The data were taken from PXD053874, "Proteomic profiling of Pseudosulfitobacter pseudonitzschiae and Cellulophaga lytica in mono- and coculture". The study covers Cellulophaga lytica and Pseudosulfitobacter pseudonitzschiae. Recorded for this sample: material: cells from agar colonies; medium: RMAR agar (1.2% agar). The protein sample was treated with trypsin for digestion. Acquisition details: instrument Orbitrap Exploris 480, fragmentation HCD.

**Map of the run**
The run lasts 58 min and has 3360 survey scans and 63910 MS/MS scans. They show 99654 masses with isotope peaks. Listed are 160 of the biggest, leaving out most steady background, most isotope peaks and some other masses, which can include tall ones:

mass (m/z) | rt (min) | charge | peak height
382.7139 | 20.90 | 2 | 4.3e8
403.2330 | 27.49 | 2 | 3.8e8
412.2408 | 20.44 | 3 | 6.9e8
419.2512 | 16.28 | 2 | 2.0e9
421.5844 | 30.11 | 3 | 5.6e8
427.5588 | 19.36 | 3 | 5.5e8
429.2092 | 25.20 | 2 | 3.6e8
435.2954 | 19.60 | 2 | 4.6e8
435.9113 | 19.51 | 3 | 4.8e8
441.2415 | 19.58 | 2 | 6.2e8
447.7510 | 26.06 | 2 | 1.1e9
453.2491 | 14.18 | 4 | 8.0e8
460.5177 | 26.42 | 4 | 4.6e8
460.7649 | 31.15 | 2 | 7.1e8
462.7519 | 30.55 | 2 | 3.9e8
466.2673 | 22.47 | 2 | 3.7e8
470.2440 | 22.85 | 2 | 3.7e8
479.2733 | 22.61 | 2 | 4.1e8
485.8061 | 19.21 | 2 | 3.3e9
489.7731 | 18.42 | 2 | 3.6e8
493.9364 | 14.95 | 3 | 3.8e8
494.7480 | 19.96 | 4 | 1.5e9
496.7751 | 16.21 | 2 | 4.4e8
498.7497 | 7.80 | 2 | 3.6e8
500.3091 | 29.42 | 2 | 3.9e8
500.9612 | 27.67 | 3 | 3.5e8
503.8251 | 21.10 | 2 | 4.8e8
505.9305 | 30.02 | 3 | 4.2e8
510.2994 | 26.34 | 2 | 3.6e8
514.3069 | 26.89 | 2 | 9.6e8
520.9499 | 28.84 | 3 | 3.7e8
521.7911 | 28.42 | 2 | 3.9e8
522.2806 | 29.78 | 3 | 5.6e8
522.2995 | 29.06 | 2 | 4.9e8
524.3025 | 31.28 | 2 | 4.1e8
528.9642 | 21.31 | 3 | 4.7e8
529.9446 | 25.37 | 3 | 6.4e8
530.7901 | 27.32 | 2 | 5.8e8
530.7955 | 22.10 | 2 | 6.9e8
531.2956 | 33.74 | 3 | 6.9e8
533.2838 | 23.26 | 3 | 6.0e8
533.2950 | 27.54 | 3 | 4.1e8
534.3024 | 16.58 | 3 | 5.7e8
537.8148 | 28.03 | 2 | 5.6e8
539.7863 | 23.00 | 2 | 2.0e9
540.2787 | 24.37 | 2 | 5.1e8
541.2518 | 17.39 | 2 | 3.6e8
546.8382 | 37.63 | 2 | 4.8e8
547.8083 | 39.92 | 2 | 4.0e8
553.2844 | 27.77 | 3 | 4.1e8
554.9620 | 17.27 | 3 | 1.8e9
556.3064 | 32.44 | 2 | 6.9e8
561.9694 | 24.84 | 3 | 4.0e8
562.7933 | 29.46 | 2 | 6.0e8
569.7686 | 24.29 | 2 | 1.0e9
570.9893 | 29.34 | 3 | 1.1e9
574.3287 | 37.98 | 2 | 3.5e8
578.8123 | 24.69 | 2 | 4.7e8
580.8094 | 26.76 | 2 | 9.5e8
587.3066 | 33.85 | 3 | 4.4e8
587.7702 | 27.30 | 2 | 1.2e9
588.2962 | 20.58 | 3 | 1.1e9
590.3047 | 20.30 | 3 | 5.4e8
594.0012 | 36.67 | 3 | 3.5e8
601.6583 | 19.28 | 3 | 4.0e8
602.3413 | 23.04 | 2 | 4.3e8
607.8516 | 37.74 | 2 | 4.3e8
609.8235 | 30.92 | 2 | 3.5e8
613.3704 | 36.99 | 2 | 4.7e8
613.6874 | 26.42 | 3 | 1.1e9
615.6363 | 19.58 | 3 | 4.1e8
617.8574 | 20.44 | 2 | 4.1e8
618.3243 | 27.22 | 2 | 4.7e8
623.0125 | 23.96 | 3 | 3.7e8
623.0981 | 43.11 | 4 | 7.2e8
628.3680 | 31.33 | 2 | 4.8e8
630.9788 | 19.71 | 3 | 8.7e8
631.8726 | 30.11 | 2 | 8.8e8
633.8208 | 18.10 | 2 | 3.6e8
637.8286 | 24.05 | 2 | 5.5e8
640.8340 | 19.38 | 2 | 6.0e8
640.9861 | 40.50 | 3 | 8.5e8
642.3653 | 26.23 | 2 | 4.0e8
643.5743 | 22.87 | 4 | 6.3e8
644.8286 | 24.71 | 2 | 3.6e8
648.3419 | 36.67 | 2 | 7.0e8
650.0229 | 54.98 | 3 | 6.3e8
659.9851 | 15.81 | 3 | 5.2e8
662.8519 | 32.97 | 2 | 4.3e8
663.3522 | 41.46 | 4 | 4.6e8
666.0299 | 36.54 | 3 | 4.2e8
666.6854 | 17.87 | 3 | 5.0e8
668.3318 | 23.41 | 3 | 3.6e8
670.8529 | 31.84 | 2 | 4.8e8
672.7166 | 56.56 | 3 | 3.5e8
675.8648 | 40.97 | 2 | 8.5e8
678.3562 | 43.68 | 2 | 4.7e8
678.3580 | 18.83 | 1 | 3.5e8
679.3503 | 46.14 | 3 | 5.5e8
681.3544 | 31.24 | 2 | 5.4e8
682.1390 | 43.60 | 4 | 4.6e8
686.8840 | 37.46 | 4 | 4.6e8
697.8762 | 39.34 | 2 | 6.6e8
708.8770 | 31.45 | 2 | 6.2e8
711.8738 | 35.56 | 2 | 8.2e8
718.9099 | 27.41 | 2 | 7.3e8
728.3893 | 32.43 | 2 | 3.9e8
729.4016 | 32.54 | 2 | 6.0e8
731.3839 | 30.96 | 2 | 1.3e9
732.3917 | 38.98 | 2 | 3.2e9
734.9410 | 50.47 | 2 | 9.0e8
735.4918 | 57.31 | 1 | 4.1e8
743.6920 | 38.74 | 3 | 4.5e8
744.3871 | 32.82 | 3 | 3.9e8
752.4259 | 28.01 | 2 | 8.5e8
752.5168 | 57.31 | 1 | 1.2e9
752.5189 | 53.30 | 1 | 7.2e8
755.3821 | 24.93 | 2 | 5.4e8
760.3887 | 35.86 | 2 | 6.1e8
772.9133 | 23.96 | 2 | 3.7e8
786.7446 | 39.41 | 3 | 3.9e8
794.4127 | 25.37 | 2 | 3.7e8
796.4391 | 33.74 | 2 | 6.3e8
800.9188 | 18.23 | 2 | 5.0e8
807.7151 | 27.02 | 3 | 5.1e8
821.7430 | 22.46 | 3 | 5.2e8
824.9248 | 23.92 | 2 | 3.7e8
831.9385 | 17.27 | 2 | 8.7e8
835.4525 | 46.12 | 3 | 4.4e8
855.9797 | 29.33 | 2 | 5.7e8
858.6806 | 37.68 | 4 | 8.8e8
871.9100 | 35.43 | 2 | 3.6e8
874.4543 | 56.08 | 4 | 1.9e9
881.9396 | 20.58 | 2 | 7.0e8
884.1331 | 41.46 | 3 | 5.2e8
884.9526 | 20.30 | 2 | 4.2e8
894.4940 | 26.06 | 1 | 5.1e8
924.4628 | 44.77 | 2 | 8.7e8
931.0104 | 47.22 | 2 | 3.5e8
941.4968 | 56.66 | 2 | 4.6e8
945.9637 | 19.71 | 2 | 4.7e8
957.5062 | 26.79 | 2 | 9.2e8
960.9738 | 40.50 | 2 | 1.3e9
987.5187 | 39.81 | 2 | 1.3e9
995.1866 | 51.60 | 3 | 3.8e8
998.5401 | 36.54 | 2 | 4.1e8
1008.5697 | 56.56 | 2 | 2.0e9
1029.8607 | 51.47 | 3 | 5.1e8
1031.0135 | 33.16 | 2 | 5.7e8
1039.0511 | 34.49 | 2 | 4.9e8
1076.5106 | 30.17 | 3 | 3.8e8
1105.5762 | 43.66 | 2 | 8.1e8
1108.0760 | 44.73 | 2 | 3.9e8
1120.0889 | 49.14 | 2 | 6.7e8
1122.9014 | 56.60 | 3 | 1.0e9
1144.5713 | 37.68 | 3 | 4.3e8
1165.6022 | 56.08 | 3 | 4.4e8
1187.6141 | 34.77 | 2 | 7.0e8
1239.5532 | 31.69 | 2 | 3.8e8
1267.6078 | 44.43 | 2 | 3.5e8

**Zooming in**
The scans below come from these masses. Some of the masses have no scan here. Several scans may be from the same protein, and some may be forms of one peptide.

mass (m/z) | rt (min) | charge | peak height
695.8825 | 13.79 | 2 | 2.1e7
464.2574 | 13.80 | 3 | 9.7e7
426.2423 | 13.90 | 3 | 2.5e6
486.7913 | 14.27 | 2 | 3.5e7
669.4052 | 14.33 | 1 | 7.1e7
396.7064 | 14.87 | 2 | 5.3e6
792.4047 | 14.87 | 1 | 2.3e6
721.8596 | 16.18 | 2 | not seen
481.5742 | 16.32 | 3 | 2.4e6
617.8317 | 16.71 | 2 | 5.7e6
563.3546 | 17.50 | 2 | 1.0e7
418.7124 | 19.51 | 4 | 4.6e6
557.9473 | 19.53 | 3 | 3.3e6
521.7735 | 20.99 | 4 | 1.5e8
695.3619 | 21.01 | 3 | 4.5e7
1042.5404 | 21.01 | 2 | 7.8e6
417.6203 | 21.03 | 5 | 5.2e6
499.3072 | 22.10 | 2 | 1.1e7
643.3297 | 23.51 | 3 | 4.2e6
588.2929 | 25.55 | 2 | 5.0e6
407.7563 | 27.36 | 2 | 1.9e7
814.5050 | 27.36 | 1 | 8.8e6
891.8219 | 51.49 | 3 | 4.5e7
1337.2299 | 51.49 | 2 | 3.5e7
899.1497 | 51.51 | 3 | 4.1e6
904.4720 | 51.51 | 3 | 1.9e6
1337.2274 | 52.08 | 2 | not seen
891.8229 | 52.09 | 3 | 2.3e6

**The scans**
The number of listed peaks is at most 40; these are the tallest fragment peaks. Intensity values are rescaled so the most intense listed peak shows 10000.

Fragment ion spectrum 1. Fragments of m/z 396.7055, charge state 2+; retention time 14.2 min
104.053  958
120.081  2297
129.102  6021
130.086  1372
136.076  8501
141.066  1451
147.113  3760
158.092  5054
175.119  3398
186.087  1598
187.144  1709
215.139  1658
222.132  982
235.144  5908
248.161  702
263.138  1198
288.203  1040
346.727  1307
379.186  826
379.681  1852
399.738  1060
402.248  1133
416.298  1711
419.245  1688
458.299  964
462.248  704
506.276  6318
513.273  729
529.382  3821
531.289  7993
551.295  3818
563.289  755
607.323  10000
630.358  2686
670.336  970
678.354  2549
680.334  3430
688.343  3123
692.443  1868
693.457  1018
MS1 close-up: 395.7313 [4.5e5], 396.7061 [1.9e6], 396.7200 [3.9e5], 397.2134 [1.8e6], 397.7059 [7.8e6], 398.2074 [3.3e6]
Identified fragments: y1 at 175.119, y2 at 288.203, y3 at 419.245, y4 at 506.276, y5 at 607.323, y6 at 678.354, b2 at 186.087, a2 at 158.092, immonium M at 104.053
Sequence: NATSMLR, 0.99
Protein: PASTA domain containing protein (Celly_0564, F0RAK6)

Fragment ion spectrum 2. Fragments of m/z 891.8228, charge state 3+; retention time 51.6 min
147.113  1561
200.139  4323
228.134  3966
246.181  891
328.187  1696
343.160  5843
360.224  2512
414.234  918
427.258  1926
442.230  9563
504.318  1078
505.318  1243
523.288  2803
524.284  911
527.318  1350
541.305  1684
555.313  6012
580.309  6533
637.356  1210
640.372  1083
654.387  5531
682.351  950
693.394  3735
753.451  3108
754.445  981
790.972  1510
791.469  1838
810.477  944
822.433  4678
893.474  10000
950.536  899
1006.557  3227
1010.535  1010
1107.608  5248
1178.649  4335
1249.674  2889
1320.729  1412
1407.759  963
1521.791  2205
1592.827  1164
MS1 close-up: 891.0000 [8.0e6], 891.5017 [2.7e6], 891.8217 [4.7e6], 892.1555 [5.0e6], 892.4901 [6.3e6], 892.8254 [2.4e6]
Identified fragments: y1 at 147.113, y2 at 246.181, y3 at 360.224, y4 at 523.288, y5 at 580.309, y6 at 693.394, y7 at 822.433, y8 at 893.474, y9 at 1006.557, y10 at 1107.608, y11 at 1178.649, y12 at 1249.674, y14 at 1407.759, y16 at 1521.791, y17 at 1592.827, y22^2 at 1010.535, b2 at 228.134, b3 at 343.160, b4 at 442.230, b5 at 555.313, b6 at 654.387, b7 at 753.451, b8 at 810.477, b6-NH3 at 637.356, b10-H2O at 950.536, a2 at 200.139, a4 at 414.234, a5 at 527.318, int. IDV at 328.187, int. DVIV at 427.258
Sequence: NIDVIVVGTGLAGGSAAATLAELGYNVK, 0.99
Protein: succinate dehydrogenase (Celly_1407, F0RHX0)

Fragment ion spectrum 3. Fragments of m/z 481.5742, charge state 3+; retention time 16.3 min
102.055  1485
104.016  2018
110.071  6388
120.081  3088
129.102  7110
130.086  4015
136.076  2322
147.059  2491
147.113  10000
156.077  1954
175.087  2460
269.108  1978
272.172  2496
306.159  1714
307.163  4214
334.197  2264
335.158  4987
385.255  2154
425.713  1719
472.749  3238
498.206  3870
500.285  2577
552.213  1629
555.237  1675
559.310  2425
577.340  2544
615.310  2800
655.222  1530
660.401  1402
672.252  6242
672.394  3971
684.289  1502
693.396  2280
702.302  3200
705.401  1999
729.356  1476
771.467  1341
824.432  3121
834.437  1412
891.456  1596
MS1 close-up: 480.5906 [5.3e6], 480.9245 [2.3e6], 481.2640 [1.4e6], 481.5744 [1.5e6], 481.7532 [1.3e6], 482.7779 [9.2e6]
Identified fragments: y1 at 156.077, y5 at 498.206, y6 at 672.252, b5 at 559.310, b6 at 672.394, b7 at 771.467, y6-NH3 at 655.222, immonium E at 102.055, immonium H at 110.071
Sequence: TSKIELVC[+71.0371]GNGNH, 0.90
Protein: PASTA domain containing protein (Celly_0564, F0RAK6)

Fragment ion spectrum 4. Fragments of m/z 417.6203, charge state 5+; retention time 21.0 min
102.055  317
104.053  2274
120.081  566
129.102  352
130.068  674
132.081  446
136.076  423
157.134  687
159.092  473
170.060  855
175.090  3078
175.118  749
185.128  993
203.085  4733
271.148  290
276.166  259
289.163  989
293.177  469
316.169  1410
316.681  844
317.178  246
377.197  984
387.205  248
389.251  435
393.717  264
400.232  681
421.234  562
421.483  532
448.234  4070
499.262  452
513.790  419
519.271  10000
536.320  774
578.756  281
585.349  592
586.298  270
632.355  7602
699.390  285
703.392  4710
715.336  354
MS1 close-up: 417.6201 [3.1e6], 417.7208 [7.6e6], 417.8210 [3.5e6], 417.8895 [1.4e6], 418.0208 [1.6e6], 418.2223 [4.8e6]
Identified fragments: y1 at 175.118, y5 at 585.349, y5^2 at 293.177, y6 at 699.390, y9^2 at 513.790, y3-NH3 at 400.232, b9-NH3^2 at 578.756, immonium Y at 136.076, immonium W at 159.092
Sequence: WTDYKNHIDLVNPANKR, 0.90
Protein: succinate dehydrogenase (Celly_1407, F0RHX0)
Likely co-fragmented peptide: MAIAAAMR, charge 2, m/z 417.72; its peaks: b2 at 203.085, b3 at 316.169, y3 at 377.197, b4 at 387.205, y4 at 448.234, y5 at 519.271, y6 at 632.355, y7 at 703.392

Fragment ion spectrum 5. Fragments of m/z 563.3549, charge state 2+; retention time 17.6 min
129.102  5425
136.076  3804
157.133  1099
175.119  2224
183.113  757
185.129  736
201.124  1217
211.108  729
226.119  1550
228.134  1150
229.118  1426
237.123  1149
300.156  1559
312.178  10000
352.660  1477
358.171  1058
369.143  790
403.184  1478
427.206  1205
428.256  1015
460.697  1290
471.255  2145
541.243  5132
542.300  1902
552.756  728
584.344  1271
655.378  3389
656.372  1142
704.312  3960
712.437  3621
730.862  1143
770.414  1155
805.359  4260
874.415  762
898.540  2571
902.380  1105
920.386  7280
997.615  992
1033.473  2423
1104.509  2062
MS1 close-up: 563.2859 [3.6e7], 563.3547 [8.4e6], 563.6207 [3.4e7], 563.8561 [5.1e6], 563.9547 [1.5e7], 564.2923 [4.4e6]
Identified fragments: y6 at 712.437, y8 at 898.540, y9 at 997.615, y1-H2O at 129.102
Sequence: KVSVPQVIQK, 0.90
Protein: PASTA domain containing protein (Celly_0564, F0RAK6)
Likely co-fragmented peptide: INKDIAIDTYNDHR, charge 3, m/z 563.29; its peaks: y1 at 175.119, b2 at 228.134, y2 at 312.178, y3 at 427.206, b4 at 471.255, b5 at 584.344, b6 at 655.378, y5 at 704.312, y6 at 805.359, y7 at 920.386, y8 at 1033.473, y9 at 1104.509

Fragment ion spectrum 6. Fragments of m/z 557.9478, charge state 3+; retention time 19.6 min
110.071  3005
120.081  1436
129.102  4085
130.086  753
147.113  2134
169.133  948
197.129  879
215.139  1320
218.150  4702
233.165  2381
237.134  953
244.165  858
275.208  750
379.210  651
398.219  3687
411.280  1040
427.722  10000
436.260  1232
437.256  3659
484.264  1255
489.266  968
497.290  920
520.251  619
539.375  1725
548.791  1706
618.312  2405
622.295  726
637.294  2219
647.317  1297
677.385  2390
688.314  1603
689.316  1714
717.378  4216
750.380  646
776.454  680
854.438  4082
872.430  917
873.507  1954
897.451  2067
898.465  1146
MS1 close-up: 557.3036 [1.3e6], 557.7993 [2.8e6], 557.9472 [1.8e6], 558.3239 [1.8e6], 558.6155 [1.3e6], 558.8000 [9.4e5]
Identified fragments: y5 at 622.295, y6 at 750.380, y14^3 at 520.251, b4 at 379.210, b12^2 at 647.317, immonium H at 110.071, immonium F at 120.081
Sequence: IGAHPSFPDKENFGR, 0.90
Protein: LamB/YcsF family protein (Celly_3011, F0RCU6)

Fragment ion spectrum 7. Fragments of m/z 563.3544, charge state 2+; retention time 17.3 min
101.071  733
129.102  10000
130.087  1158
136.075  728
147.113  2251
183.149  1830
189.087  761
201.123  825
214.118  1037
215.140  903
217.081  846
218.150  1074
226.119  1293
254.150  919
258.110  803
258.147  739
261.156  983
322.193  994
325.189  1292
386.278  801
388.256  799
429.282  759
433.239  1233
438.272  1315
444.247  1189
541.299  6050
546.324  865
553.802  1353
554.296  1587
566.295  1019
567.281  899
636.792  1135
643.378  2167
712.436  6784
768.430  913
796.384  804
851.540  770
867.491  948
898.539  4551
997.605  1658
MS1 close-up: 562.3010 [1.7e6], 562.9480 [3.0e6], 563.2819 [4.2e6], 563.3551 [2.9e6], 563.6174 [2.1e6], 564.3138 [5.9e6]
The same precursor as scan 5 and at about the same time. Shared peaks include that scan's y6, y8 and y9.
Identified fragments: y1 at 147.113, y3 at 388.256, y6 at 712.436, y8 at 898.539, y9 at 997.605, b8 at 851.540, y1-H2O at 129.102, y1-NH3 at 130.087, y2-NH3 at 258.147, int. VPQ at 325.189, int. PQVI at 438.272, immonium Q at 101.071
Sequence: KVSVPQVIQK, 0.99
Protein: PASTA domain containing protein (Celly_0564, F0RAK6)
Likely co-fragmented peptide: QEVNLPPEAK, charge 2, m/z 562.80; its peaks: y2 at 218.150, b2 at 258.110, y4 at 444.247, y5 at 541.299, y7 at 768.430, y8 at 867.491

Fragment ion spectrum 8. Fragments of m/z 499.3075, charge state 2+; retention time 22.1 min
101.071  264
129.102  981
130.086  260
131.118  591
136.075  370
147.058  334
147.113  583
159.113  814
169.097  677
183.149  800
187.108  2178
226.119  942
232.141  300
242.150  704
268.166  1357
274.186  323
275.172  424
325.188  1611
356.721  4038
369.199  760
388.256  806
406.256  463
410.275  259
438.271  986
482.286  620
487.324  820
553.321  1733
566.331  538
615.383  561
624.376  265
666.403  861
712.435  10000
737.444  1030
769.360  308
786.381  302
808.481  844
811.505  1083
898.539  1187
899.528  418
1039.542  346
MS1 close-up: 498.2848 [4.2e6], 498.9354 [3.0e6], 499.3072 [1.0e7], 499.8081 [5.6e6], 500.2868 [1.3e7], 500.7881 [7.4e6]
Relative to scan 7, the neutral mass is about 128.09 Da lighter. The peaks in common include that scan's y1, y3, y6 and y8.
Identified fragments: y1 at 147.113, y2 at 275.172, y3 at 388.256, y4 at 487.324, y5 at 615.383, y6 at 712.435, y6^2 at 356.721, y7 at 811.505, y7^2 at 406.256, y8 at 898.539, b2 at 187.108, y1-H2O at 129.102, y1-NH3 at 130.086, b2-H2O at 169.097, b3-H2O at 268.166, a2 at 159.113, int. PQ at 226.119, int. IQ at 242.150, int. VPQ at 325.188, int. PQVI at 438.271, int. PQVIQ at 566.331, immonium Q at 101.071
Sequence: VSVPQVIQK, 0.99
Protein: PASTA domain containing protein (Celly_0564, F0RAK6)

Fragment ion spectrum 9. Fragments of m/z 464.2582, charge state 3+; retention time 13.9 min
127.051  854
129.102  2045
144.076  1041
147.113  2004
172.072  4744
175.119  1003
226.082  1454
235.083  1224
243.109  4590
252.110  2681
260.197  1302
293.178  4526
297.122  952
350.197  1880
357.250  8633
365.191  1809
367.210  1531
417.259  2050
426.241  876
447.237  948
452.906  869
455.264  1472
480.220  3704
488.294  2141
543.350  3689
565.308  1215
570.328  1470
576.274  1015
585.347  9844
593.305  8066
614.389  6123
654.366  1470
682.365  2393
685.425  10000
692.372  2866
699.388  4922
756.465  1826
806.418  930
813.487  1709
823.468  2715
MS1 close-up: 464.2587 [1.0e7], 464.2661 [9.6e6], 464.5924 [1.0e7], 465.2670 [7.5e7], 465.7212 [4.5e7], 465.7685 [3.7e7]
Relative to scan 4, this peptide measures about 693.31 Da lighter. Recurring here: that scan's y1, y5, y5^2 and y6.
Identified fragments: y1 at 175.119, y3 at 417.259, y4 at 488.294, y5 at 585.347, y5^2 at 293.178, y6 at 699.388, y6^2 at 350.197, y10^2 at 570.328, y11^3 at 426.241, b2 at 252.110, b3 at 365.191, b4 at 480.220, b5 at 593.305, b6 at 692.372, b7 at 806.418, y6-NH3 at 682.365, b2-NH3 at 235.083, b5-NH3 at 576.274, a5 at 565.308
Sequence: NHIDLVNPANKR, 0.99
Protein: succinate dehydrogenase (Celly_1407, F0RHX0)
Likely co-fragmented peptide: NGAAASVPLK, charge 2, m/z 464.27; its peaks: y1 at 147.113, b2 at 172.072, b3 at 243.109, y2 at 260.197, y3 at 357.250, y5 at 543.350, y6 at 614.389, y7 at 685.425, y8 at 756.465, y9 at 813.487

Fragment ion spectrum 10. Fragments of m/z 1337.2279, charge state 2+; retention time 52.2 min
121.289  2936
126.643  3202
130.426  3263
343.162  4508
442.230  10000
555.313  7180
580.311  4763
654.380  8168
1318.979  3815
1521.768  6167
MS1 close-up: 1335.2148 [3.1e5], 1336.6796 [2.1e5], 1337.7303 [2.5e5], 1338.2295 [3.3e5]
Same neutral mass as scan 2, at another charge. Shared peaks include that scan's b3, b4, b5, b6 and y5.
Identified fragments: y5 at 580.311, b3 at 343.162, b4 at 442.230, b5 at 555.313, b6 at 654.380
Sequence: NIDVIVVGTGLAGGSAAATLAELGYNVK, 0.60
Protein: succinate dehydrogenase (Celly_1407, F0RHX0), if the peptide is right

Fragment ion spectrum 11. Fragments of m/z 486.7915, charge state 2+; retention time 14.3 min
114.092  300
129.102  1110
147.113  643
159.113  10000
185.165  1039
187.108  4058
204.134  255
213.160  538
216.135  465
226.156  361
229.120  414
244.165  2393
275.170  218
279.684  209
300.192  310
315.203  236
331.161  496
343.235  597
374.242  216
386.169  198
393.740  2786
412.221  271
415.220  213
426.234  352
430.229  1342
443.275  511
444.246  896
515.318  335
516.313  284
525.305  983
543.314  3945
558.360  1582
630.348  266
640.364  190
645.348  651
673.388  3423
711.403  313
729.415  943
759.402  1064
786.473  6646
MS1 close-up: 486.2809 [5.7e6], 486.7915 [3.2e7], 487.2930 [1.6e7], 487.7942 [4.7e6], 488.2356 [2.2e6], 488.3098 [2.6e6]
Identified fragments: y1 at 147.113, y2 at 244.165, y3 at 343.235, y5 at 558.360, y5^2 at 279.684, y6 at 673.388, y7 at 786.473, y7^2 at 393.740, y8^2 at 443.275, b2 at 187.108, b3 at 300.192, b4 at 415.220, b6 at 630.348, b7 at 729.415, y1-H2O at 129.102, y2-H2O at 226.156, b7-H2O at 711.403, a2 at 159.113, int. SK at 216.135, int. LD at 229.120, int. SKV at 315.203, int. DSK at 331.161, int. DSKV at 430.229, int. LDSK at 444.246
Sequence: SVLDSKVPK, 0.99
Protein: succinate dehydrogenase (Celly_1407, F0RHX0)
Likely co-fragmented peptide: VLNEAAVAGK, charge 2, m/z 486.28; its peaks: y2 at 204.134, b2 at 213.160, y3 at 275.170, y4 at 374.242, y6 at 516.313, y8 at 759.402

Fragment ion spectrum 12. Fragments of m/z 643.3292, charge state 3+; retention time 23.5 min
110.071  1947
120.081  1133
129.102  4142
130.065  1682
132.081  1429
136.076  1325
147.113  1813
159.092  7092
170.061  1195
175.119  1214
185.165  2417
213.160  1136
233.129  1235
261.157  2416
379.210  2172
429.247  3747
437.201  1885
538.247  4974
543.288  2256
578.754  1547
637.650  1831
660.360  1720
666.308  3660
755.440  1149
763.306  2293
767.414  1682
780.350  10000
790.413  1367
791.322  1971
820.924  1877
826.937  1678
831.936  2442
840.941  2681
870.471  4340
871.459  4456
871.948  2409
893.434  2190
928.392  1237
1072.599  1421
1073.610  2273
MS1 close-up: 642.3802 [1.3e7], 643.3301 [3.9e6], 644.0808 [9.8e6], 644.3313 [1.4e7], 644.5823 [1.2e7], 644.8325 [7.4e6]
Identified fragments: y1 at 147.113, y2 at 261.157, y4 at 429.247, y5 at 543.288, y7 at 755.440, y8 at 870.471, y14^2 at 820.924, y15^2 at 871.459, y1-H2O at 129.102, b7-NH3 at 928.392, b9-NH3^2 at 578.754, prec-NH3^3 at 637.650, immonium H at 110.071, immonium Y at 136.076, immonium W at 159.092
Sequence: WTDYKNHIDLVNPANK, 0.99
Protein: succinate dehydrogenase (Celly_1407, F0RHX0)
Likely co-fragmented peptide: IQHVKDANGKDLPYTINQTMMR, charge 4, m/z 644.08; its peaks: y1 at 175.119, b3 at 379.210, y3 at 437.201, y4 at 538.247, y5 at 666.308, y6 at 780.350, y7 at 893.434

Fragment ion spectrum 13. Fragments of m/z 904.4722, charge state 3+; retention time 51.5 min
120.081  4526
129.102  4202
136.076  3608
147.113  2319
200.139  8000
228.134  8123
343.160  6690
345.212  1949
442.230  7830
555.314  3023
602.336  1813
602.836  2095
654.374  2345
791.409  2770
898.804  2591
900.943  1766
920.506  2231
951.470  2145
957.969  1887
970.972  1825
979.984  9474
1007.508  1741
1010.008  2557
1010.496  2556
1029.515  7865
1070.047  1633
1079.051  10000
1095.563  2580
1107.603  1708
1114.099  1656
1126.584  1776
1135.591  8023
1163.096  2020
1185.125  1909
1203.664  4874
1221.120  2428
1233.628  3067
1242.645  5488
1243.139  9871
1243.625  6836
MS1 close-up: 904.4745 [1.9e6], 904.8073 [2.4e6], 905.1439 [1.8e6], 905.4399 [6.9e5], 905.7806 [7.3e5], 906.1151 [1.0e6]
Identified fragments: y1 at 147.113, y19^2 at 900.943, y20^2 at 951.470, y21^2 at 979.984, y22^2 at 1029.515, y23^2 at 1079.051, y24^2 at 1135.591, y25^2 at 1185.125, y26^2 at 1242.645, b2 at 228.134, b3 at 343.160, b4 at 442.230, b5 at 555.314, y1-H2O at 129.102, y21-H2O^2 at 970.972, y23-H2O^2 at 1070.047, y24-H2O^2 at 1126.584, y26-H2O^2 at 1233.628, a2 at 200.139, prec-NH3^3 at 898.804, immonium Y at 136.076, y26^2+i at 1243.139
Sequence: NIDVIVVGTGLAGGSAAATLAELGYNVK, carrying a calcium ion in place of two protons (+37.947 Da) at an undetermined site, 0.40
Protein: succinate dehydrogenase (Celly_1407, F0RHX0), if the peptide is right

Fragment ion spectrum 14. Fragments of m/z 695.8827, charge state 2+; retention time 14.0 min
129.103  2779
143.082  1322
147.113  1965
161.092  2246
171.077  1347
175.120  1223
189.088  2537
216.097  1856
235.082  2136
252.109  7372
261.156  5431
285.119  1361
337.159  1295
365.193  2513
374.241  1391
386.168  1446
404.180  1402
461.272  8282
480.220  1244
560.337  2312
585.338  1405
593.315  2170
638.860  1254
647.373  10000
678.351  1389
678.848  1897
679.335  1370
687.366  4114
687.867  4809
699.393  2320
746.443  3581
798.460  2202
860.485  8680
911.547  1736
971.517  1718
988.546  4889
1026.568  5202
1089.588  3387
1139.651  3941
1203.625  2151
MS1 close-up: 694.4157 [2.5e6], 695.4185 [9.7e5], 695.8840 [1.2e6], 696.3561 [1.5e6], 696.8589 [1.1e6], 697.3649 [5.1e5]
Same neutral mass as scan 9, at another charge and at about the same time. The peaks in common include scan 9's b2, b3, b4, b5, y1, y5 and y6.
Identified fragments: y1 at 175.120, y5 at 585.338, y6 at 699.393, y7 at 798.460, y8 at 911.547, y9 at 1026.568, y10 at 1139.651, y11^2 at 638.860, b2 at 252.109, b3 at 365.193, b4 at 480.220, b5 at 593.315, b2-NH3 at 235.082, prec-NH3^2 at 687.366, prec-NH3^2+i at 687.867
Sequence: NHIDLVNPANKR, 0.99
Protein: succinate dehydrogenase (Celly_1407, F0RHX0)
Likely co-fragmented peptide: STNTQNVSVSINK, charge 2, m/z 696.36; its peaks: y1 at 147.113, b2 at 189.088, y2 at 261.156, y3 at 374.241, b4 at 404.180, y4 at 461.272, y5 at 560.337, y6 at 647.373, y7 at 746.443, y8 at 860.485, y9 at 988.546, y10 at 1089.588

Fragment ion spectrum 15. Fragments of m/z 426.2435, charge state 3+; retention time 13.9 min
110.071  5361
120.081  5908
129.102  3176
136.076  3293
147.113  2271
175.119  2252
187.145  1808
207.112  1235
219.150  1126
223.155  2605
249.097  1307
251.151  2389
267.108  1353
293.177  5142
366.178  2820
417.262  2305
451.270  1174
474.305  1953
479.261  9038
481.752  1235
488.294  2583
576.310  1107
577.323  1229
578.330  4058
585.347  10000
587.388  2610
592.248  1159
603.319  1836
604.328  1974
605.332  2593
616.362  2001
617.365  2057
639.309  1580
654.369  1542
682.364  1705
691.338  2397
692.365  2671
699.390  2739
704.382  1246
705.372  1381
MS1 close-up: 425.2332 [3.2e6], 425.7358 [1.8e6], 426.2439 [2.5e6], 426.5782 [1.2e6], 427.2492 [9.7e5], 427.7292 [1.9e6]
Compared with scan 14, this peptide measures about 114.04 Da lighter. The peaks in common include that scan's y1, y5 and y6. Moved by the same mass: scan 14's b3 to 251.151 (b2 here), b4 to 366.178 (b3 here), b5 to 479.261 (b4 here).
Identified fragments: y1 at 175.119, y4 at 488.294, y5 at 585.347, y5^2 at 293.177, y6 at 699.390, b2 at 251.151, b3 at 366.178, b4 at 479.261, b5 at 578.330, y6-NH3 at 682.364, a2 at 223.155, a4 at 451.270, immonium H at 110.071
Sequence: HIDLVNPANKR, 0.99
Protein: succinate dehydrogenase (Celly_1407, F0RHX0)

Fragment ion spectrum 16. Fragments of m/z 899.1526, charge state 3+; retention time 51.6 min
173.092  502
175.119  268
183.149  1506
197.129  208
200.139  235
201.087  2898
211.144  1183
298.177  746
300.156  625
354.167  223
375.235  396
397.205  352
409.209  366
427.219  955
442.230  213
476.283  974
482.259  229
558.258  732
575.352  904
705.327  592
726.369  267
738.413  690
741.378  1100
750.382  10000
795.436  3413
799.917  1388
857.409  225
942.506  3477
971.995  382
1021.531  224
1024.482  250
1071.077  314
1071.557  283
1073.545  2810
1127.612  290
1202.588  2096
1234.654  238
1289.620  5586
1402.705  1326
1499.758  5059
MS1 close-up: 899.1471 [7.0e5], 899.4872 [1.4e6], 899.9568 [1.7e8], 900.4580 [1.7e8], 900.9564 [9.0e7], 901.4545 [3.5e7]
Identified fragments: y21^2 at 971.995, y22^2 at 1021.531, y24^2 at 1127.612, y26^2 at 1234.654, b4 at 442.230, a2 at 200.139
Sequence: NIDVIVVGTGLAGGSAAATLAELGYNVK with a sodium ion in place of a proton (+21.982 Da); the site is not settled, 0.40
Protein: succinate dehydrogenase (Celly_1407, F0RHX0), if the peptide is right

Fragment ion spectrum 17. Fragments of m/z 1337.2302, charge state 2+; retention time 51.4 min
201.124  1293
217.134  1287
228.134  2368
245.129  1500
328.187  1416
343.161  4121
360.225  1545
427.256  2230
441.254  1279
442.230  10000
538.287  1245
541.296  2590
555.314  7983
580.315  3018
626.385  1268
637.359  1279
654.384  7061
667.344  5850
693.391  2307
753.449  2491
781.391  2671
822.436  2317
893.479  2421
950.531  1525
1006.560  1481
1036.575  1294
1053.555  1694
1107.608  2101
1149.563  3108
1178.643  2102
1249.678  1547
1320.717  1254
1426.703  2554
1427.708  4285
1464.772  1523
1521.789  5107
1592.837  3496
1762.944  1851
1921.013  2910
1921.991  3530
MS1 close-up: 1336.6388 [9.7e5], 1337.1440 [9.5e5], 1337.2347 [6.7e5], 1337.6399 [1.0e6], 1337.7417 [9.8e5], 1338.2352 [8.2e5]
The same neutral mass as scan 2, in a different charge state and at about the same time. Recurring here: that scan's y7, y8, y9, y10, y11, y12, y16 and y17.
Identified fragments: y3 at 360.225, y5 at 580.315, y6 at 693.391, y7 at 822.436, y8 at 893.479, y9 at 1006.560, y10 at 1107.608, y11 at 1178.643, y12 at 1249.678, y13 at 1320.717, y15 at 1464.772, y16 at 1521.789, y17 at 1592.837, y19 at 1762.944, y21 at 1921.013, b2 at 228.134, b3 at 343.161, b4 at 442.230, b5 at 555.314, b6 at 654.384, b7 at 753.449, b5-NH3 at 538.287, b6-NH3 at 637.359, b10-H2O at 950.531, a6 at 626.385, int. IDV at 328.187, int. DVIV at 427.256
Sequence: NIDVIVVGTGLAGGSAAATLAELGYNVK, 0.99
Protein: succinate dehydrogenase (Celly_1407, F0RHX0)

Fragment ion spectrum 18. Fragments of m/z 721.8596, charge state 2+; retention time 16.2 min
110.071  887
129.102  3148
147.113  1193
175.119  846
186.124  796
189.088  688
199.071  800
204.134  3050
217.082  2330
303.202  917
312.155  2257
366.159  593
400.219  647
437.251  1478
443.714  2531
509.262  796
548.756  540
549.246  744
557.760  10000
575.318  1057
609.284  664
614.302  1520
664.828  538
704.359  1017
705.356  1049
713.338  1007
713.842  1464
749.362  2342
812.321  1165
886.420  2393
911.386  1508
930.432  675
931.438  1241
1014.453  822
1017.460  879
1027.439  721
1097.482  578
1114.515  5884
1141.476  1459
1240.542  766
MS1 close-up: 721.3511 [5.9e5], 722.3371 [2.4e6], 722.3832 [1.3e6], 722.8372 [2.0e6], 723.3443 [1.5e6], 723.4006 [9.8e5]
Identified fragments: b2 at 189.088, prec-NH3^2 at 713.338, immonium H at 110.071, prec-NH3^2+i at 713.842
Sequence: TSKIELVC[+71.0371]GNGNH, 0.50; SIQDPIDTGSPQGK, 0.10
Protein: PASTA domain containing protein (Celly_0564, F0RAK6), if the peptide is right

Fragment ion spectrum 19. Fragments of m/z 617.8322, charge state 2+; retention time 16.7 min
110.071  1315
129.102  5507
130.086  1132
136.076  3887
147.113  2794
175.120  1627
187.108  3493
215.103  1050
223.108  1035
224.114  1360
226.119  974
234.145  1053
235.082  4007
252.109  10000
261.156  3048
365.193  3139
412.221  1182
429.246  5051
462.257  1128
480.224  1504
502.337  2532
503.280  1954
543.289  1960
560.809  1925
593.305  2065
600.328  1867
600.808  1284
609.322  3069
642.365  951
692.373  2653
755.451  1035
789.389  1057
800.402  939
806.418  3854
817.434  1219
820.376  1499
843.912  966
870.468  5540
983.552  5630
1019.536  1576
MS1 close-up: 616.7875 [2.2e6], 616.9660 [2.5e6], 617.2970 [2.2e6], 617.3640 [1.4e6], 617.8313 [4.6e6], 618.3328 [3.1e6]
Relative to scan 14, the neutral mass is about 156.10 Da lighter. Recurring here: that scan's b2, b3, b4 and b5. Shifted by that mass, divided by the ion's charge: that scan's y5 to 429.246 (y4 here), y6 to 543.289 (y5 here), y9 to 870.468 (y8 here), y10 to 983.552 (y9 here), y11^2 to 560.809 (y10^2 here).
Identified fragments: y1 at 147.113, y2 at 261.156, y4 at 429.246, y5 at 543.289, y8 at 870.468, y9 at 983.552, y10^2 at 560.809, b2 at 252.109, b3 at 365.193, b4 at 480.224, b5 at 593.305, b6 at 692.373, b7 at 806.418, y1-H2O at 129.102, y1-NH3 at 130.086, y4-NH3 at 412.221, b2-NH3 at 235.082, b7-NH3 at 789.389, a2 at 224.114, prec-NH3^2 at 609.322, immonium H at 110.071
Sequence: NHIDLVNPANK, 0.99
Protein: succinate dehydrogenase (Celly_1407, F0RHX0)

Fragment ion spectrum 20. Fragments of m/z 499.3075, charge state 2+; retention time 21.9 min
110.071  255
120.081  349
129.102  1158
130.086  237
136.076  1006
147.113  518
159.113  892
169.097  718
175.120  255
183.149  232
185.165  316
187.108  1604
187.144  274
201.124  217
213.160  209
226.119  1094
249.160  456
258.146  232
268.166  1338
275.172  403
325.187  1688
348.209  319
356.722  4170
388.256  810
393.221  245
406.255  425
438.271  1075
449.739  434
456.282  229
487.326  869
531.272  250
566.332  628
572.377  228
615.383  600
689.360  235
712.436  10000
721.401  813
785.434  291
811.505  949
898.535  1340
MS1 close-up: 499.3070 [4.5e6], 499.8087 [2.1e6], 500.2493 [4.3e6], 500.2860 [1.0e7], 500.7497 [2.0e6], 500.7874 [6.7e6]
Same precursor as scan 8 and at about the same time. The peaks in common include that scan's y3, y4, y5, y6, y6^2, y7, y7^2 and y8.
Identified fragments: y1 at 147.113, y2 at 275.172, y3 at 388.256, y4 at 487.326, y5 at 615.383, y6 at 712.436, y6^2 at 356.722, y7 at 811.505, y7^2 at 406.255, y8 at 898.535, b2 at 187.108, y1-H2O at 129.102, y1-NH3 at 130.086, y2-NH3 at 258.146, y6-NH3^2 at 348.209, b2-H2O at 169.097, b3-H2O at 268.166, a2 at 159.113, int. VI-CO at 185.165, int. VI at 213.160, int. PQ at 226.119, int. VPQ at 325.187, int. PQVI at 438.271, int. PQVIQ at 566.332
Sequence: VSVPQVIQK, 0.99
Protein: PASTA domain containing protein (Celly_0564, F0RAK6)

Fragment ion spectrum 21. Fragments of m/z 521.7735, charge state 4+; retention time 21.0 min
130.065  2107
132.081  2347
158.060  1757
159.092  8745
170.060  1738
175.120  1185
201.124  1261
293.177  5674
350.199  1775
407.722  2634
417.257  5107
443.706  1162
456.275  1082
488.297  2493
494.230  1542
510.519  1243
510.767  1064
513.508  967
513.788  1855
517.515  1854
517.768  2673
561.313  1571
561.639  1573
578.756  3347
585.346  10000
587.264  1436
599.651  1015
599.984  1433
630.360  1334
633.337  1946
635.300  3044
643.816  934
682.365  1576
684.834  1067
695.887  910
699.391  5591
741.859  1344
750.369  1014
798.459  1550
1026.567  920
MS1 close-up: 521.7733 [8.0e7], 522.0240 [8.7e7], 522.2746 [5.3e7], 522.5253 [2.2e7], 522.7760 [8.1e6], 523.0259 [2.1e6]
Same neutral mass as scan 4, in a different charge state and at about the same time. The peaks in common include that scan's y1, y5, y5^2, y6 and y9^2.
Identified fragments: y1 at 175.120, y3 at 417.257, y4 at 488.297, y5 at 585.346, y5^2 at 293.177, y6 at 699.391, y6^2 at 350.199, y7 at 798.459, y8^2 at 456.275, y9 at 1026.567, y9^2 at 513.788, y12^2 at 695.887, y14^3 at 561.313, y15^3 at 599.651, y16^3 at 633.337, b9^2 at 587.264, b10^2 at 643.816, b12^2 at 750.369, y6-NH3 at 682.365, b9-NH3^2 at 578.756, b10-NH3^2 at 635.300, b11-NH3^2 at 684.834, b12-NH3^2 at 741.859, prec-NH3^4 at 517.515, immonium W at 159.092, prec-NH3^4+i at 517.768, y15^3+i at 599.984
Sequence: WTDYKNHIDLVNPANKR, 0.99
Protein: succinate dehydrogenase (Celly_1407, F0RHX0)

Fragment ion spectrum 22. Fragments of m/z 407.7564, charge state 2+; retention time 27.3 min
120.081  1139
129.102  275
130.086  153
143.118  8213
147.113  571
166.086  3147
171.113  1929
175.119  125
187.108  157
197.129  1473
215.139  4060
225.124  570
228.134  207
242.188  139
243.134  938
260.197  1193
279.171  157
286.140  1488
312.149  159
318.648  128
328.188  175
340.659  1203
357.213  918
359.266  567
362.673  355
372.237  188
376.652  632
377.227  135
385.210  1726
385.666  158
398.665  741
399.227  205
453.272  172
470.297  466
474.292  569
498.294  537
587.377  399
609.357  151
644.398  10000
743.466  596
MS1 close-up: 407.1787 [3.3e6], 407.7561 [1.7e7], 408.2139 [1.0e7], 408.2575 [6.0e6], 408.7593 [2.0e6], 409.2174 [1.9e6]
Identified fragments: y1 at 147.113, y2 at 260.197, y3 at 359.266, y4 at 474.292, y5 at 587.377, y6 at 644.398, y7 at 743.466, y7^2 at 372.237, b2 at 171.113, b3 at 228.134, y1-H2O at 129.102, y1-NH3 at 130.086, y2-H2O at 242.188, a2 at 143.118, int. GLD at 286.140, int. LDV at 328.188, int. VGLD at 385.210
Sequence: AVGLDVLK, 0.99
Protein: PASTA domain containing protein (Celly_0564, F0RAK6)

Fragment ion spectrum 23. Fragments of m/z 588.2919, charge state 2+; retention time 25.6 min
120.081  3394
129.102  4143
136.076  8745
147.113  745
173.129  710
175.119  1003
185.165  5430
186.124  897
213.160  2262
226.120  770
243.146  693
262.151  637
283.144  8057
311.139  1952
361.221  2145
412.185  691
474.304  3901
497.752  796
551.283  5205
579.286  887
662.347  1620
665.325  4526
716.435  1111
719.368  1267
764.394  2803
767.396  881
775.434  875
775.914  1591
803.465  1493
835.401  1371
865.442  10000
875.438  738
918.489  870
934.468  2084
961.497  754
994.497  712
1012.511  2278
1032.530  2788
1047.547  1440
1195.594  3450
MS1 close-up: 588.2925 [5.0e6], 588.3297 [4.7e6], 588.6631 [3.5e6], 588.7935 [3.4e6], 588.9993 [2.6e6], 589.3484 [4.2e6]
Identified fragments: y1 at 147.113, y5 at 551.283, y6 at 665.325, y7 at 764.394, y8 at 865.442, y9 at 1012.511, b2 at 311.139, b3 at 412.185, y1-H2O at 129.102, y9-H2O at 994.497, y9-H2O^2 at 497.752, a2 at 283.144, prec-H2O^2 at 579.286, immonium F at 120.081, immonium Y at 136.076
Sequence: YFTVNPSGYK, 0.99
Protein: PASTA domain containing protein (Celly_0564, F0RAK6)

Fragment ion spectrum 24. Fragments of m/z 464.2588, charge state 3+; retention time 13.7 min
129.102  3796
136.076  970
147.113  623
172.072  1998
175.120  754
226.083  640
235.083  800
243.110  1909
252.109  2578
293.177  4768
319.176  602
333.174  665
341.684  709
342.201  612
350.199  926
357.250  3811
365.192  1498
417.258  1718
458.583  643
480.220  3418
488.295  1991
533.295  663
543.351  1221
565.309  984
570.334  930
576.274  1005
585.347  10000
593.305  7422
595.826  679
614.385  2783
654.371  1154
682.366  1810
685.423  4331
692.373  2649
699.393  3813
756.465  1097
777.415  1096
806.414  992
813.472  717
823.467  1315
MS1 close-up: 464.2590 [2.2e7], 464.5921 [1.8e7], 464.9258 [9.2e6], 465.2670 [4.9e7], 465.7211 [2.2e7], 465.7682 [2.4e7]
The same precursor as scan 9 and at about the same time. The peaks in common include that scan's y1, y3, y4, y5, y5^2, y6, y6^2 and y10^2.
Identified fragments: y1 at 175.120, y3 at 417.258, y4 at 488.295, y5 at 585.347, y5^2 at 293.177, y6 at 699.393, y6^2 at 350.199, y10^2 at 570.334, b2 at 252.109, b3 at 365.192, b4 at 480.220, b5 at 593.305, b6 at 692.373, b7 at 806.414, y6-NH3 at 682.366, y6-NH3^2 at 341.684, b2-NH3 at 235.083, b5-NH3 at 576.274, a5 at 565.309, prec-NH3^3 at 458.583, int. IDL at 342.201
Sequence: NHIDLVNPANKR, 0.99
Protein: succinate dehydrogenase (Celly_1407, F0RHX0)
Likely co-fragmented peptide: NGAAASVPLK, charge 2, m/z 464.27; its peaks: y1 at 147.113, b2 at 172.072, b3 at 243.110, y3 at 357.250, y5 at 543.351, y6 at 614.385, y7 at 685.423, y8 at 756.465

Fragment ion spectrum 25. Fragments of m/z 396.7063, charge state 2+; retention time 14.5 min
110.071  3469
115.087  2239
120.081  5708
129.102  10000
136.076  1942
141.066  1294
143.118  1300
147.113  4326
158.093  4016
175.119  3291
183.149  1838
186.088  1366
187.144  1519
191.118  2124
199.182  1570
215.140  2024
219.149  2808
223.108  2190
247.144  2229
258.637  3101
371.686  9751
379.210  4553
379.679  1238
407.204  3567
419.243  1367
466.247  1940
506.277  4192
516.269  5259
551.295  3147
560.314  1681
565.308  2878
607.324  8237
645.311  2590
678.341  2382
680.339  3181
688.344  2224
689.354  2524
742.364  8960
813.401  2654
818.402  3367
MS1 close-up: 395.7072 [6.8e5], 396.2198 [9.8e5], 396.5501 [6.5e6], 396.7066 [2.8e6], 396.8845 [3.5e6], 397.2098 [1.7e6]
The same precursor as scan 1 and at about the same time. Recurring here: that scan's b2, y1, y3, y4 and y5.
Identified fragments: y1 at 175.119, y3 at 419.243, y4 at 506.277, y5 at 607.324, b2 at 186.088, a2 at 158.093
Sequence: NATSMLR, 0.95
Protein: PASTA domain containing protein (Celly_0564, F0RAK6)
Likely co-fragmented peptide: KVFAPEHGFR, charge 3, m/z 396.55; its peaks: y3 at 379.210, y4 at 516.269, y5 at 645.311, y6 at 742.364, y7 at 813.401

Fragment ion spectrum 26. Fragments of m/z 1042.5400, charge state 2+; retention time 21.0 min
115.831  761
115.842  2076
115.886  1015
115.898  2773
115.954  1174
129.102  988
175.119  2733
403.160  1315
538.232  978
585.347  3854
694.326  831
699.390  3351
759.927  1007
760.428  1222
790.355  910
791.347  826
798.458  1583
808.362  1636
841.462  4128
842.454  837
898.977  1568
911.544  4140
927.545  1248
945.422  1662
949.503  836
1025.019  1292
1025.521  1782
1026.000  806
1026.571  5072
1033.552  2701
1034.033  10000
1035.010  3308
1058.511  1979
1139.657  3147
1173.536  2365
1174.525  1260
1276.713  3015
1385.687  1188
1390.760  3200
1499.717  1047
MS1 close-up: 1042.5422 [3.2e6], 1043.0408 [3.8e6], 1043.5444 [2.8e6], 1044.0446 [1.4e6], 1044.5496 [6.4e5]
Same neutral mass as scan 4, at another charge and at about the same time. The peaks in common include that scan's y1, y5 and y6.
Identified fragments: y1 at 175.119, y5 at 585.347, y6 at 699.390, y7 at 798.458, y8 at 911.544, y9 at 1026.571, y10 at 1139.657, y11 at 1276.713, y12 at 1390.760, y13^2 at 759.927, y14^2 at 841.462, y15^2 at 898.977, y16^2 at 949.503, b3 at 403.160, b5 at 694.326, b6 at 808.362, b7 at 945.422, b8 at 1058.511, b9 at 1173.536, b11 at 1385.687, b12 at 1499.717, b6-H2O at 790.355, prec-NH3^2 at 1034.033, y13^2+i at 760.428
Sequence: WTDYKNHIDLVNPANKR, 0.99
Protein: succinate dehydrogenase (Celly_1407, F0RHX0)

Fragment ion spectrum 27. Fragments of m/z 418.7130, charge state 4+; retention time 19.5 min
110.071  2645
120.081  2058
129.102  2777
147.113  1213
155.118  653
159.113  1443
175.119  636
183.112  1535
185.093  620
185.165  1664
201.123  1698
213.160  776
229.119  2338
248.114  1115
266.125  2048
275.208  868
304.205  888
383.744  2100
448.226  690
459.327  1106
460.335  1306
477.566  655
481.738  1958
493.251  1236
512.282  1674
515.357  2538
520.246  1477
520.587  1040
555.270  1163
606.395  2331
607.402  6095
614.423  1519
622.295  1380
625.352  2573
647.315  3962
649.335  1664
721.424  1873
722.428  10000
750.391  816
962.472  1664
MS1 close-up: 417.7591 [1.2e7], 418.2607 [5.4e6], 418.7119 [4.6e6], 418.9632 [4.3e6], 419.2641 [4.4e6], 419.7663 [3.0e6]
Same neutral mass as scan 6, in a different charge state and at about the same time. The peaks in common include that scan's b12^2, y5, y6 and y14^3.
Identified fragments: y1 at 175.119, y4 at 493.251, y5 at 622.295, y6 at 750.391, y8 at 962.472, y8^2 at 481.738, y9^2 at 555.270, y12^3 at 477.566, y14^3 at 520.246, b12^2 at 647.315, int. GAH at 266.125, immonium H at 110.071, immonium F at 120.081
Sequence: IGAHPSFPDKENFGR, 0.99
Protein: LamB/YcsF family protein (Celly_3011, F0RCU6)

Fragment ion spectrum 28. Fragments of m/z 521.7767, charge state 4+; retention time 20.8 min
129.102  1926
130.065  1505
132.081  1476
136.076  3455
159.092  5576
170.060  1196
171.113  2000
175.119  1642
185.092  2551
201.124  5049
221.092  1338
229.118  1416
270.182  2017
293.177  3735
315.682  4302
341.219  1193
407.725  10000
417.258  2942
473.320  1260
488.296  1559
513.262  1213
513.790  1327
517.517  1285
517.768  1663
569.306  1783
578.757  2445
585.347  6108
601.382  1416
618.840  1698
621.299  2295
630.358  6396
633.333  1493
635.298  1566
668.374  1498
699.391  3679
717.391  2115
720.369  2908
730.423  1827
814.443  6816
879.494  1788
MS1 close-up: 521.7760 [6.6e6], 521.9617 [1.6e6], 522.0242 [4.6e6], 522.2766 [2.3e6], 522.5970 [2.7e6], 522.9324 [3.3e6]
Same neutral mass as scan 26, at another charge and at about the same time. The peaks in common include scan 26's y1, y5 and y6.
Identified fragments: y1 at 175.119, y3 at 417.258, y4 at 488.296, y5 at 585.347, y5^2 at 293.177, y6 at 699.391, y9^2 at 513.790, y16^3 at 633.333, b9-NH3^2 at 578.757, b10-NH3^2 at 635.298, prec-NH3^4 at 517.517, int. ID-CO at 201.124, int. ID at 229.118, immonium Y at 136.076, immonium W at 159.092, prec-NH3^4+i at 517.768
Sequence: WTDYKNHIDLVNPANKR, 0.90
Protein: succinate dehydrogenase (Celly_1407, F0RHX0)

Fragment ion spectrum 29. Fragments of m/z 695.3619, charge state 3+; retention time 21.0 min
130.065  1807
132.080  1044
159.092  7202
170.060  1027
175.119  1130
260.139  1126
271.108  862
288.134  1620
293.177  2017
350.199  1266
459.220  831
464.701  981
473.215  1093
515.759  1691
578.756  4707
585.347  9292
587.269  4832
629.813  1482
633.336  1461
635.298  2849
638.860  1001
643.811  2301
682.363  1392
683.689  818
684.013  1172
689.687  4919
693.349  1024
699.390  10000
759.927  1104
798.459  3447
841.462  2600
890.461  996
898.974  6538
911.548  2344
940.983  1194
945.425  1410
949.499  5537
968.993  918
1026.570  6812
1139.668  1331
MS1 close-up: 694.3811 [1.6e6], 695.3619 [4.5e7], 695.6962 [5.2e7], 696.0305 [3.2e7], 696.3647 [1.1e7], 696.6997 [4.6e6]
The same neutral mass as scan 21, in a different charge state and at about the same time. Recurring here: that scan's y1, y5, y5^2, y6, y6^2, y7, y9 and y16^3.
Identified fragments: y1 at 175.119, y5 at 585.347, y5^2 at 293.177, y6 at 699.390, y6^2 at 350.199, y7 at 798.459, y8 at 911.548, y9 at 1026.570, y11^2 at 638.860, y13^2 at 759.927, y14^2 at 841.462, y15^2 at 898.974, y16^2 at 949.499, y16^3 at 633.336, b2 at 288.134, b7 at 945.425, b7^2 at 473.215, b9^2 at 587.269, b10^2 at 643.811, b11^2 at 693.349, y6-NH3 at 682.363, y15-NH3^2 at 890.461, y16-NH3^2 at 940.983, b7-NH3^2 at 464.701, b9-NH3^2 at 578.756, b10-NH3^2 at 635.298, a2 at 260.139, prec-NH3^3 at 689.687, immonium W at 159.092
Sequence: WTDYKNHIDLVNPANKR, 0.99
Protein: succinate dehydrogenase (Celly_1407, F0RHX0)

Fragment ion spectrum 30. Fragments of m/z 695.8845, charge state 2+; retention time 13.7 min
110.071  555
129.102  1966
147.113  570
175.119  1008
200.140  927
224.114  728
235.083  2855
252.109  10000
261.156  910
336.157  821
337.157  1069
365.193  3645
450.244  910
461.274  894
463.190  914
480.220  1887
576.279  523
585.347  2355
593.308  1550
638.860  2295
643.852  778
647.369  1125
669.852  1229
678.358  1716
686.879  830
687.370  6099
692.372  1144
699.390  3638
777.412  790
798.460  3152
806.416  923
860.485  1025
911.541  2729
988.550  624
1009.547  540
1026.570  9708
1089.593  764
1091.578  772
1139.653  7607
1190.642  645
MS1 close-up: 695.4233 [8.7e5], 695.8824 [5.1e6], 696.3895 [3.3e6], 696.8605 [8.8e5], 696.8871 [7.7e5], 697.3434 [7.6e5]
Same neutral mass as scan 24, in a different charge state and at about the same time. The peaks in common include that scan's b3, b4, b5, b6, b7, y1, y5 and y6.
Identified fragments: y1 at 175.119, y5 at 585.347, y6 at 699.390, y7 at 798.460, y8 at 911.541, y9 at 1026.570, y10 at 1139.653, y11^2 at 638.860, b2 at 252.109, b3 at 365.193, b4 at 480.220, b5 at 593.308, b6 at 692.372, b7 at 806.416, y9-NH3 at 1009.547, b2-NH3 at 235.083, b4-NH3 at 463.190, b5-NH3 at 576.279, a2 at 224.114, prec-H2O^2 at 686.879, prec-NH3^2 at 687.370, immonium H at 110.071
Sequence: NHIDLVNPANKR, 0.99
Protein: succinate dehydrogenase (Celly_1407, F0RHX0)
Likely co-fragmented peptide: STNTQNVSVSINK, charge 2, m/z 696.36; its peaks: y1 at 147.113, y2 at 261.156, y4 at 461.274, y6 at 647.369, y8 at 860.485, y10 at 1089.593

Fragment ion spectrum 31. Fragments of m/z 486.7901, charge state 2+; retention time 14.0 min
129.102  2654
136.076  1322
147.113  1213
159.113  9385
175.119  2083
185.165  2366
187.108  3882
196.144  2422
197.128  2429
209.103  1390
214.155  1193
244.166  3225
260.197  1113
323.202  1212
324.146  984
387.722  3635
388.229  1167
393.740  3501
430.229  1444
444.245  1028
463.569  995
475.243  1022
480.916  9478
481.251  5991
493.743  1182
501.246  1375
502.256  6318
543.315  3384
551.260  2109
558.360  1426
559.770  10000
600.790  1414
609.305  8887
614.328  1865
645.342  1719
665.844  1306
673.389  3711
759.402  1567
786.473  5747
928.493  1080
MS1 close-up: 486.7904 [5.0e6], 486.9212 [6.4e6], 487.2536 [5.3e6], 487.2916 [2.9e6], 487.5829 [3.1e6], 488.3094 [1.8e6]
Same precursor as scan 11 and at about the same time. Recurring here: scan 11's b2, y1, y2, y5, y6, y7 and y7^2.
Identified fragments: y1 at 147.113, y2 at 244.166, y5 at 558.360, y6 at 673.389, y7 at 786.473, y7^2 at 393.740, b2 at 187.108, b5 at 502.256, y1-H2O at 129.102, a2 at 159.113, int. DSKV at 430.229, int. LDSK at 444.245
Sequence: SVLDSKVPK, 0.99
Protein: succinate dehydrogenase (Celly_1407, F0RHX0)

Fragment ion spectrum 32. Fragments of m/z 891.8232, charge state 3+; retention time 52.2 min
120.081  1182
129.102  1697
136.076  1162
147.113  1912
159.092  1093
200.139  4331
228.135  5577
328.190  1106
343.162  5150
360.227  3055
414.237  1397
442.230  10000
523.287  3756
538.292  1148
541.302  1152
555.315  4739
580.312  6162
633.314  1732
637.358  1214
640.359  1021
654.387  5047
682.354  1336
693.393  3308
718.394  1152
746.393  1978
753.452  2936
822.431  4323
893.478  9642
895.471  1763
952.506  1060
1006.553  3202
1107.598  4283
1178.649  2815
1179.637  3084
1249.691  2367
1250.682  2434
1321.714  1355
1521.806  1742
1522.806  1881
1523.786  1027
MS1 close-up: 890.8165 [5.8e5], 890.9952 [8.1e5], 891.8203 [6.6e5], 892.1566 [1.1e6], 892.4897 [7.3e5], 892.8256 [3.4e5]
The same precursor as scan 2. The peaks in common include that scan's y6, y7, y8, y9, y10, y11, y12 and y16.
Identified fragments: y1 at 147.113, y3 at 360.227, y4 at 523.287, y5 at 580.312, y6 at 693.393, y7 at 822.431, y8 at 893.478, y9 at 1006.553, y10 at 1107.598, y11 at 1178.649, y12 at 1249.691, y16 at 1521.806, b2 at 228.135, b3 at 343.162, b4 at 442.230, b5 at 555.315, b6 at 654.387, b7 at 753.452, y1-H2O at 129.102, y21-NH3^2 at 952.506, b5-NH3 at 538.292, b6-NH3 at 637.358, a2 at 200.139, a4 at 414.237, int. IDV at 328.190, immonium Y at 136.076, y16+i at 1522.806
Sequence: NIDVIVVGTGLAGGSAAATLAELGYNVK, 0.99
Protein: succinate dehydrogenase (Celly_1407, F0RHX0)

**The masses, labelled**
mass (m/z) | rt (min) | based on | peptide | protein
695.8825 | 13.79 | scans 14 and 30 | NHIDLVNPANKR | succinate dehydrogenase (F0RHX0)
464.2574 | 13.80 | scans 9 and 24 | NHIDLVNPANKR | succinate dehydrogenase (F0RHX0)
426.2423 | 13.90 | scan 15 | HIDLVNPANKR | succinate dehydrogenase (F0RHX0)
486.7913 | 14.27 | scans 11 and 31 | SVLDSKVPK | succinate dehydrogenase (F0RHX0)
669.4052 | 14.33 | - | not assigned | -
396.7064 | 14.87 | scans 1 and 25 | NATSMLR | PASTA domain containing protein (F0RAK6)
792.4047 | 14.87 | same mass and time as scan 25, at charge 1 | NATSMLR | PASTA domain containing protein (F0RAK6)
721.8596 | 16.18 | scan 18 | TSKIELVC[+71.0371]GNGNH (uncertain) | PASTA domain containing protein (F0RAK6), if the peptide is right
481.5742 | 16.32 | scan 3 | TSKIELVC[+71.0371]GNGNH | PASTA domain containing protein (F0RAK6)
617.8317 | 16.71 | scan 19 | NHIDLVNPANK | succinate dehydrogenase (F0RHX0)
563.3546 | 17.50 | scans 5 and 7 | KVSVPQVIQK | PASTA domain containing protein (F0RAK6)
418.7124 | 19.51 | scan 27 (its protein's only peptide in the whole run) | IGAHPSFPDKENFGR | LamB/YcsF family protein (F0RCU6) (rests on one peptide)
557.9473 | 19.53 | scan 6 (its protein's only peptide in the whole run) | IGAHPSFPDKENFGR | LamB/YcsF family protein (F0RCU6) (rests on one peptide)
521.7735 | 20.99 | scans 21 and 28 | WTDYKNHIDLVNPANKR | succinate dehydrogenase (F0RHX0)
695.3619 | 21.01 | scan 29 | WTDYKNHIDLVNPANKR | succinate dehydrogenase (F0RHX0)
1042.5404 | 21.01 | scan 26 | WTDYKNHIDLVNPANKR | succinate dehydrogenase (F0RHX0)
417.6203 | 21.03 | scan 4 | WTDYKNHIDLVNPANKR | succinate dehydrogenase (F0RHX0)
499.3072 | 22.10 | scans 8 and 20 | VSVPQVIQK | PASTA domain containing protein (F0RAK6)
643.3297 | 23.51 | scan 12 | WTDYKNHIDLVNPANK | succinate dehydrogenase (F0RHX0)
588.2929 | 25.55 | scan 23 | YFTVNPSGYK | PASTA domain containing protein (F0RAK6)
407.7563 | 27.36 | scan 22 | AVGLDVLK | PASTA domain containing protein (F0RAK6)
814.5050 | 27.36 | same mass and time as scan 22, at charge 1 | AVGLDVLK | PASTA domain containing protein (F0RAK6)
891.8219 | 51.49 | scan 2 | NIDVIVVGTGLAGGSAAATLAELGYNVK | succinate dehydrogenase (F0RHX0)
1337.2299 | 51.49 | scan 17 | NIDVIVVGTGLAGGSAAATLAELGYNVK | succinate dehydrogenase (F0RHX0)
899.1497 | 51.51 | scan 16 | NIDVIVVGTGLAGGSAAATLAELGYNVK with a sodium ion in place of a proton (+21.982 Da); the site is not settled (only a guess) | succinate dehydrogenase (F0RHX0), if the peptide is right
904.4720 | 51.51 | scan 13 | NIDVIVVGTGLAGGSAAATLAELGYNVK + a calcium ion in place of two protons (+37.947 Da) (site open) (only a guess) | succinate dehydrogenase (F0RHX0), if the peptide is right
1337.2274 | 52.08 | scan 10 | NIDVIVVGTGLAGGSAAATLAELGYNVK (uncertain) | succinate dehydrogenase (F0RHX0), if the peptide is right
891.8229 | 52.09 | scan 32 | NIDVIVVGTGLAGGSAAATLAELGYNVK | succinate dehydrogenase (F0RHX0)

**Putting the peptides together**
- Scans 1, 3, 5, 7, 8, 20, 22, 23 and 25: 6 peptides of PASTA domain containing protein (Celly_0564, F0RAK6). These scans cover residues 116-135, 139-153 and 184-196 of its 196 residues. Scan 18 may belong here too.
- Scans 2, 4, 9, 11, 12, 14, 15, 17, 19, 21, 24, 26, 28, 29, 30, 31 and 32: 7 peptides of succinate dehydrogenase (Celly_1407, F0RHX0). These scans cover residues 2-10 and 17-61 of its 671 residues. Scans 10, 13 and 16 may belong here too.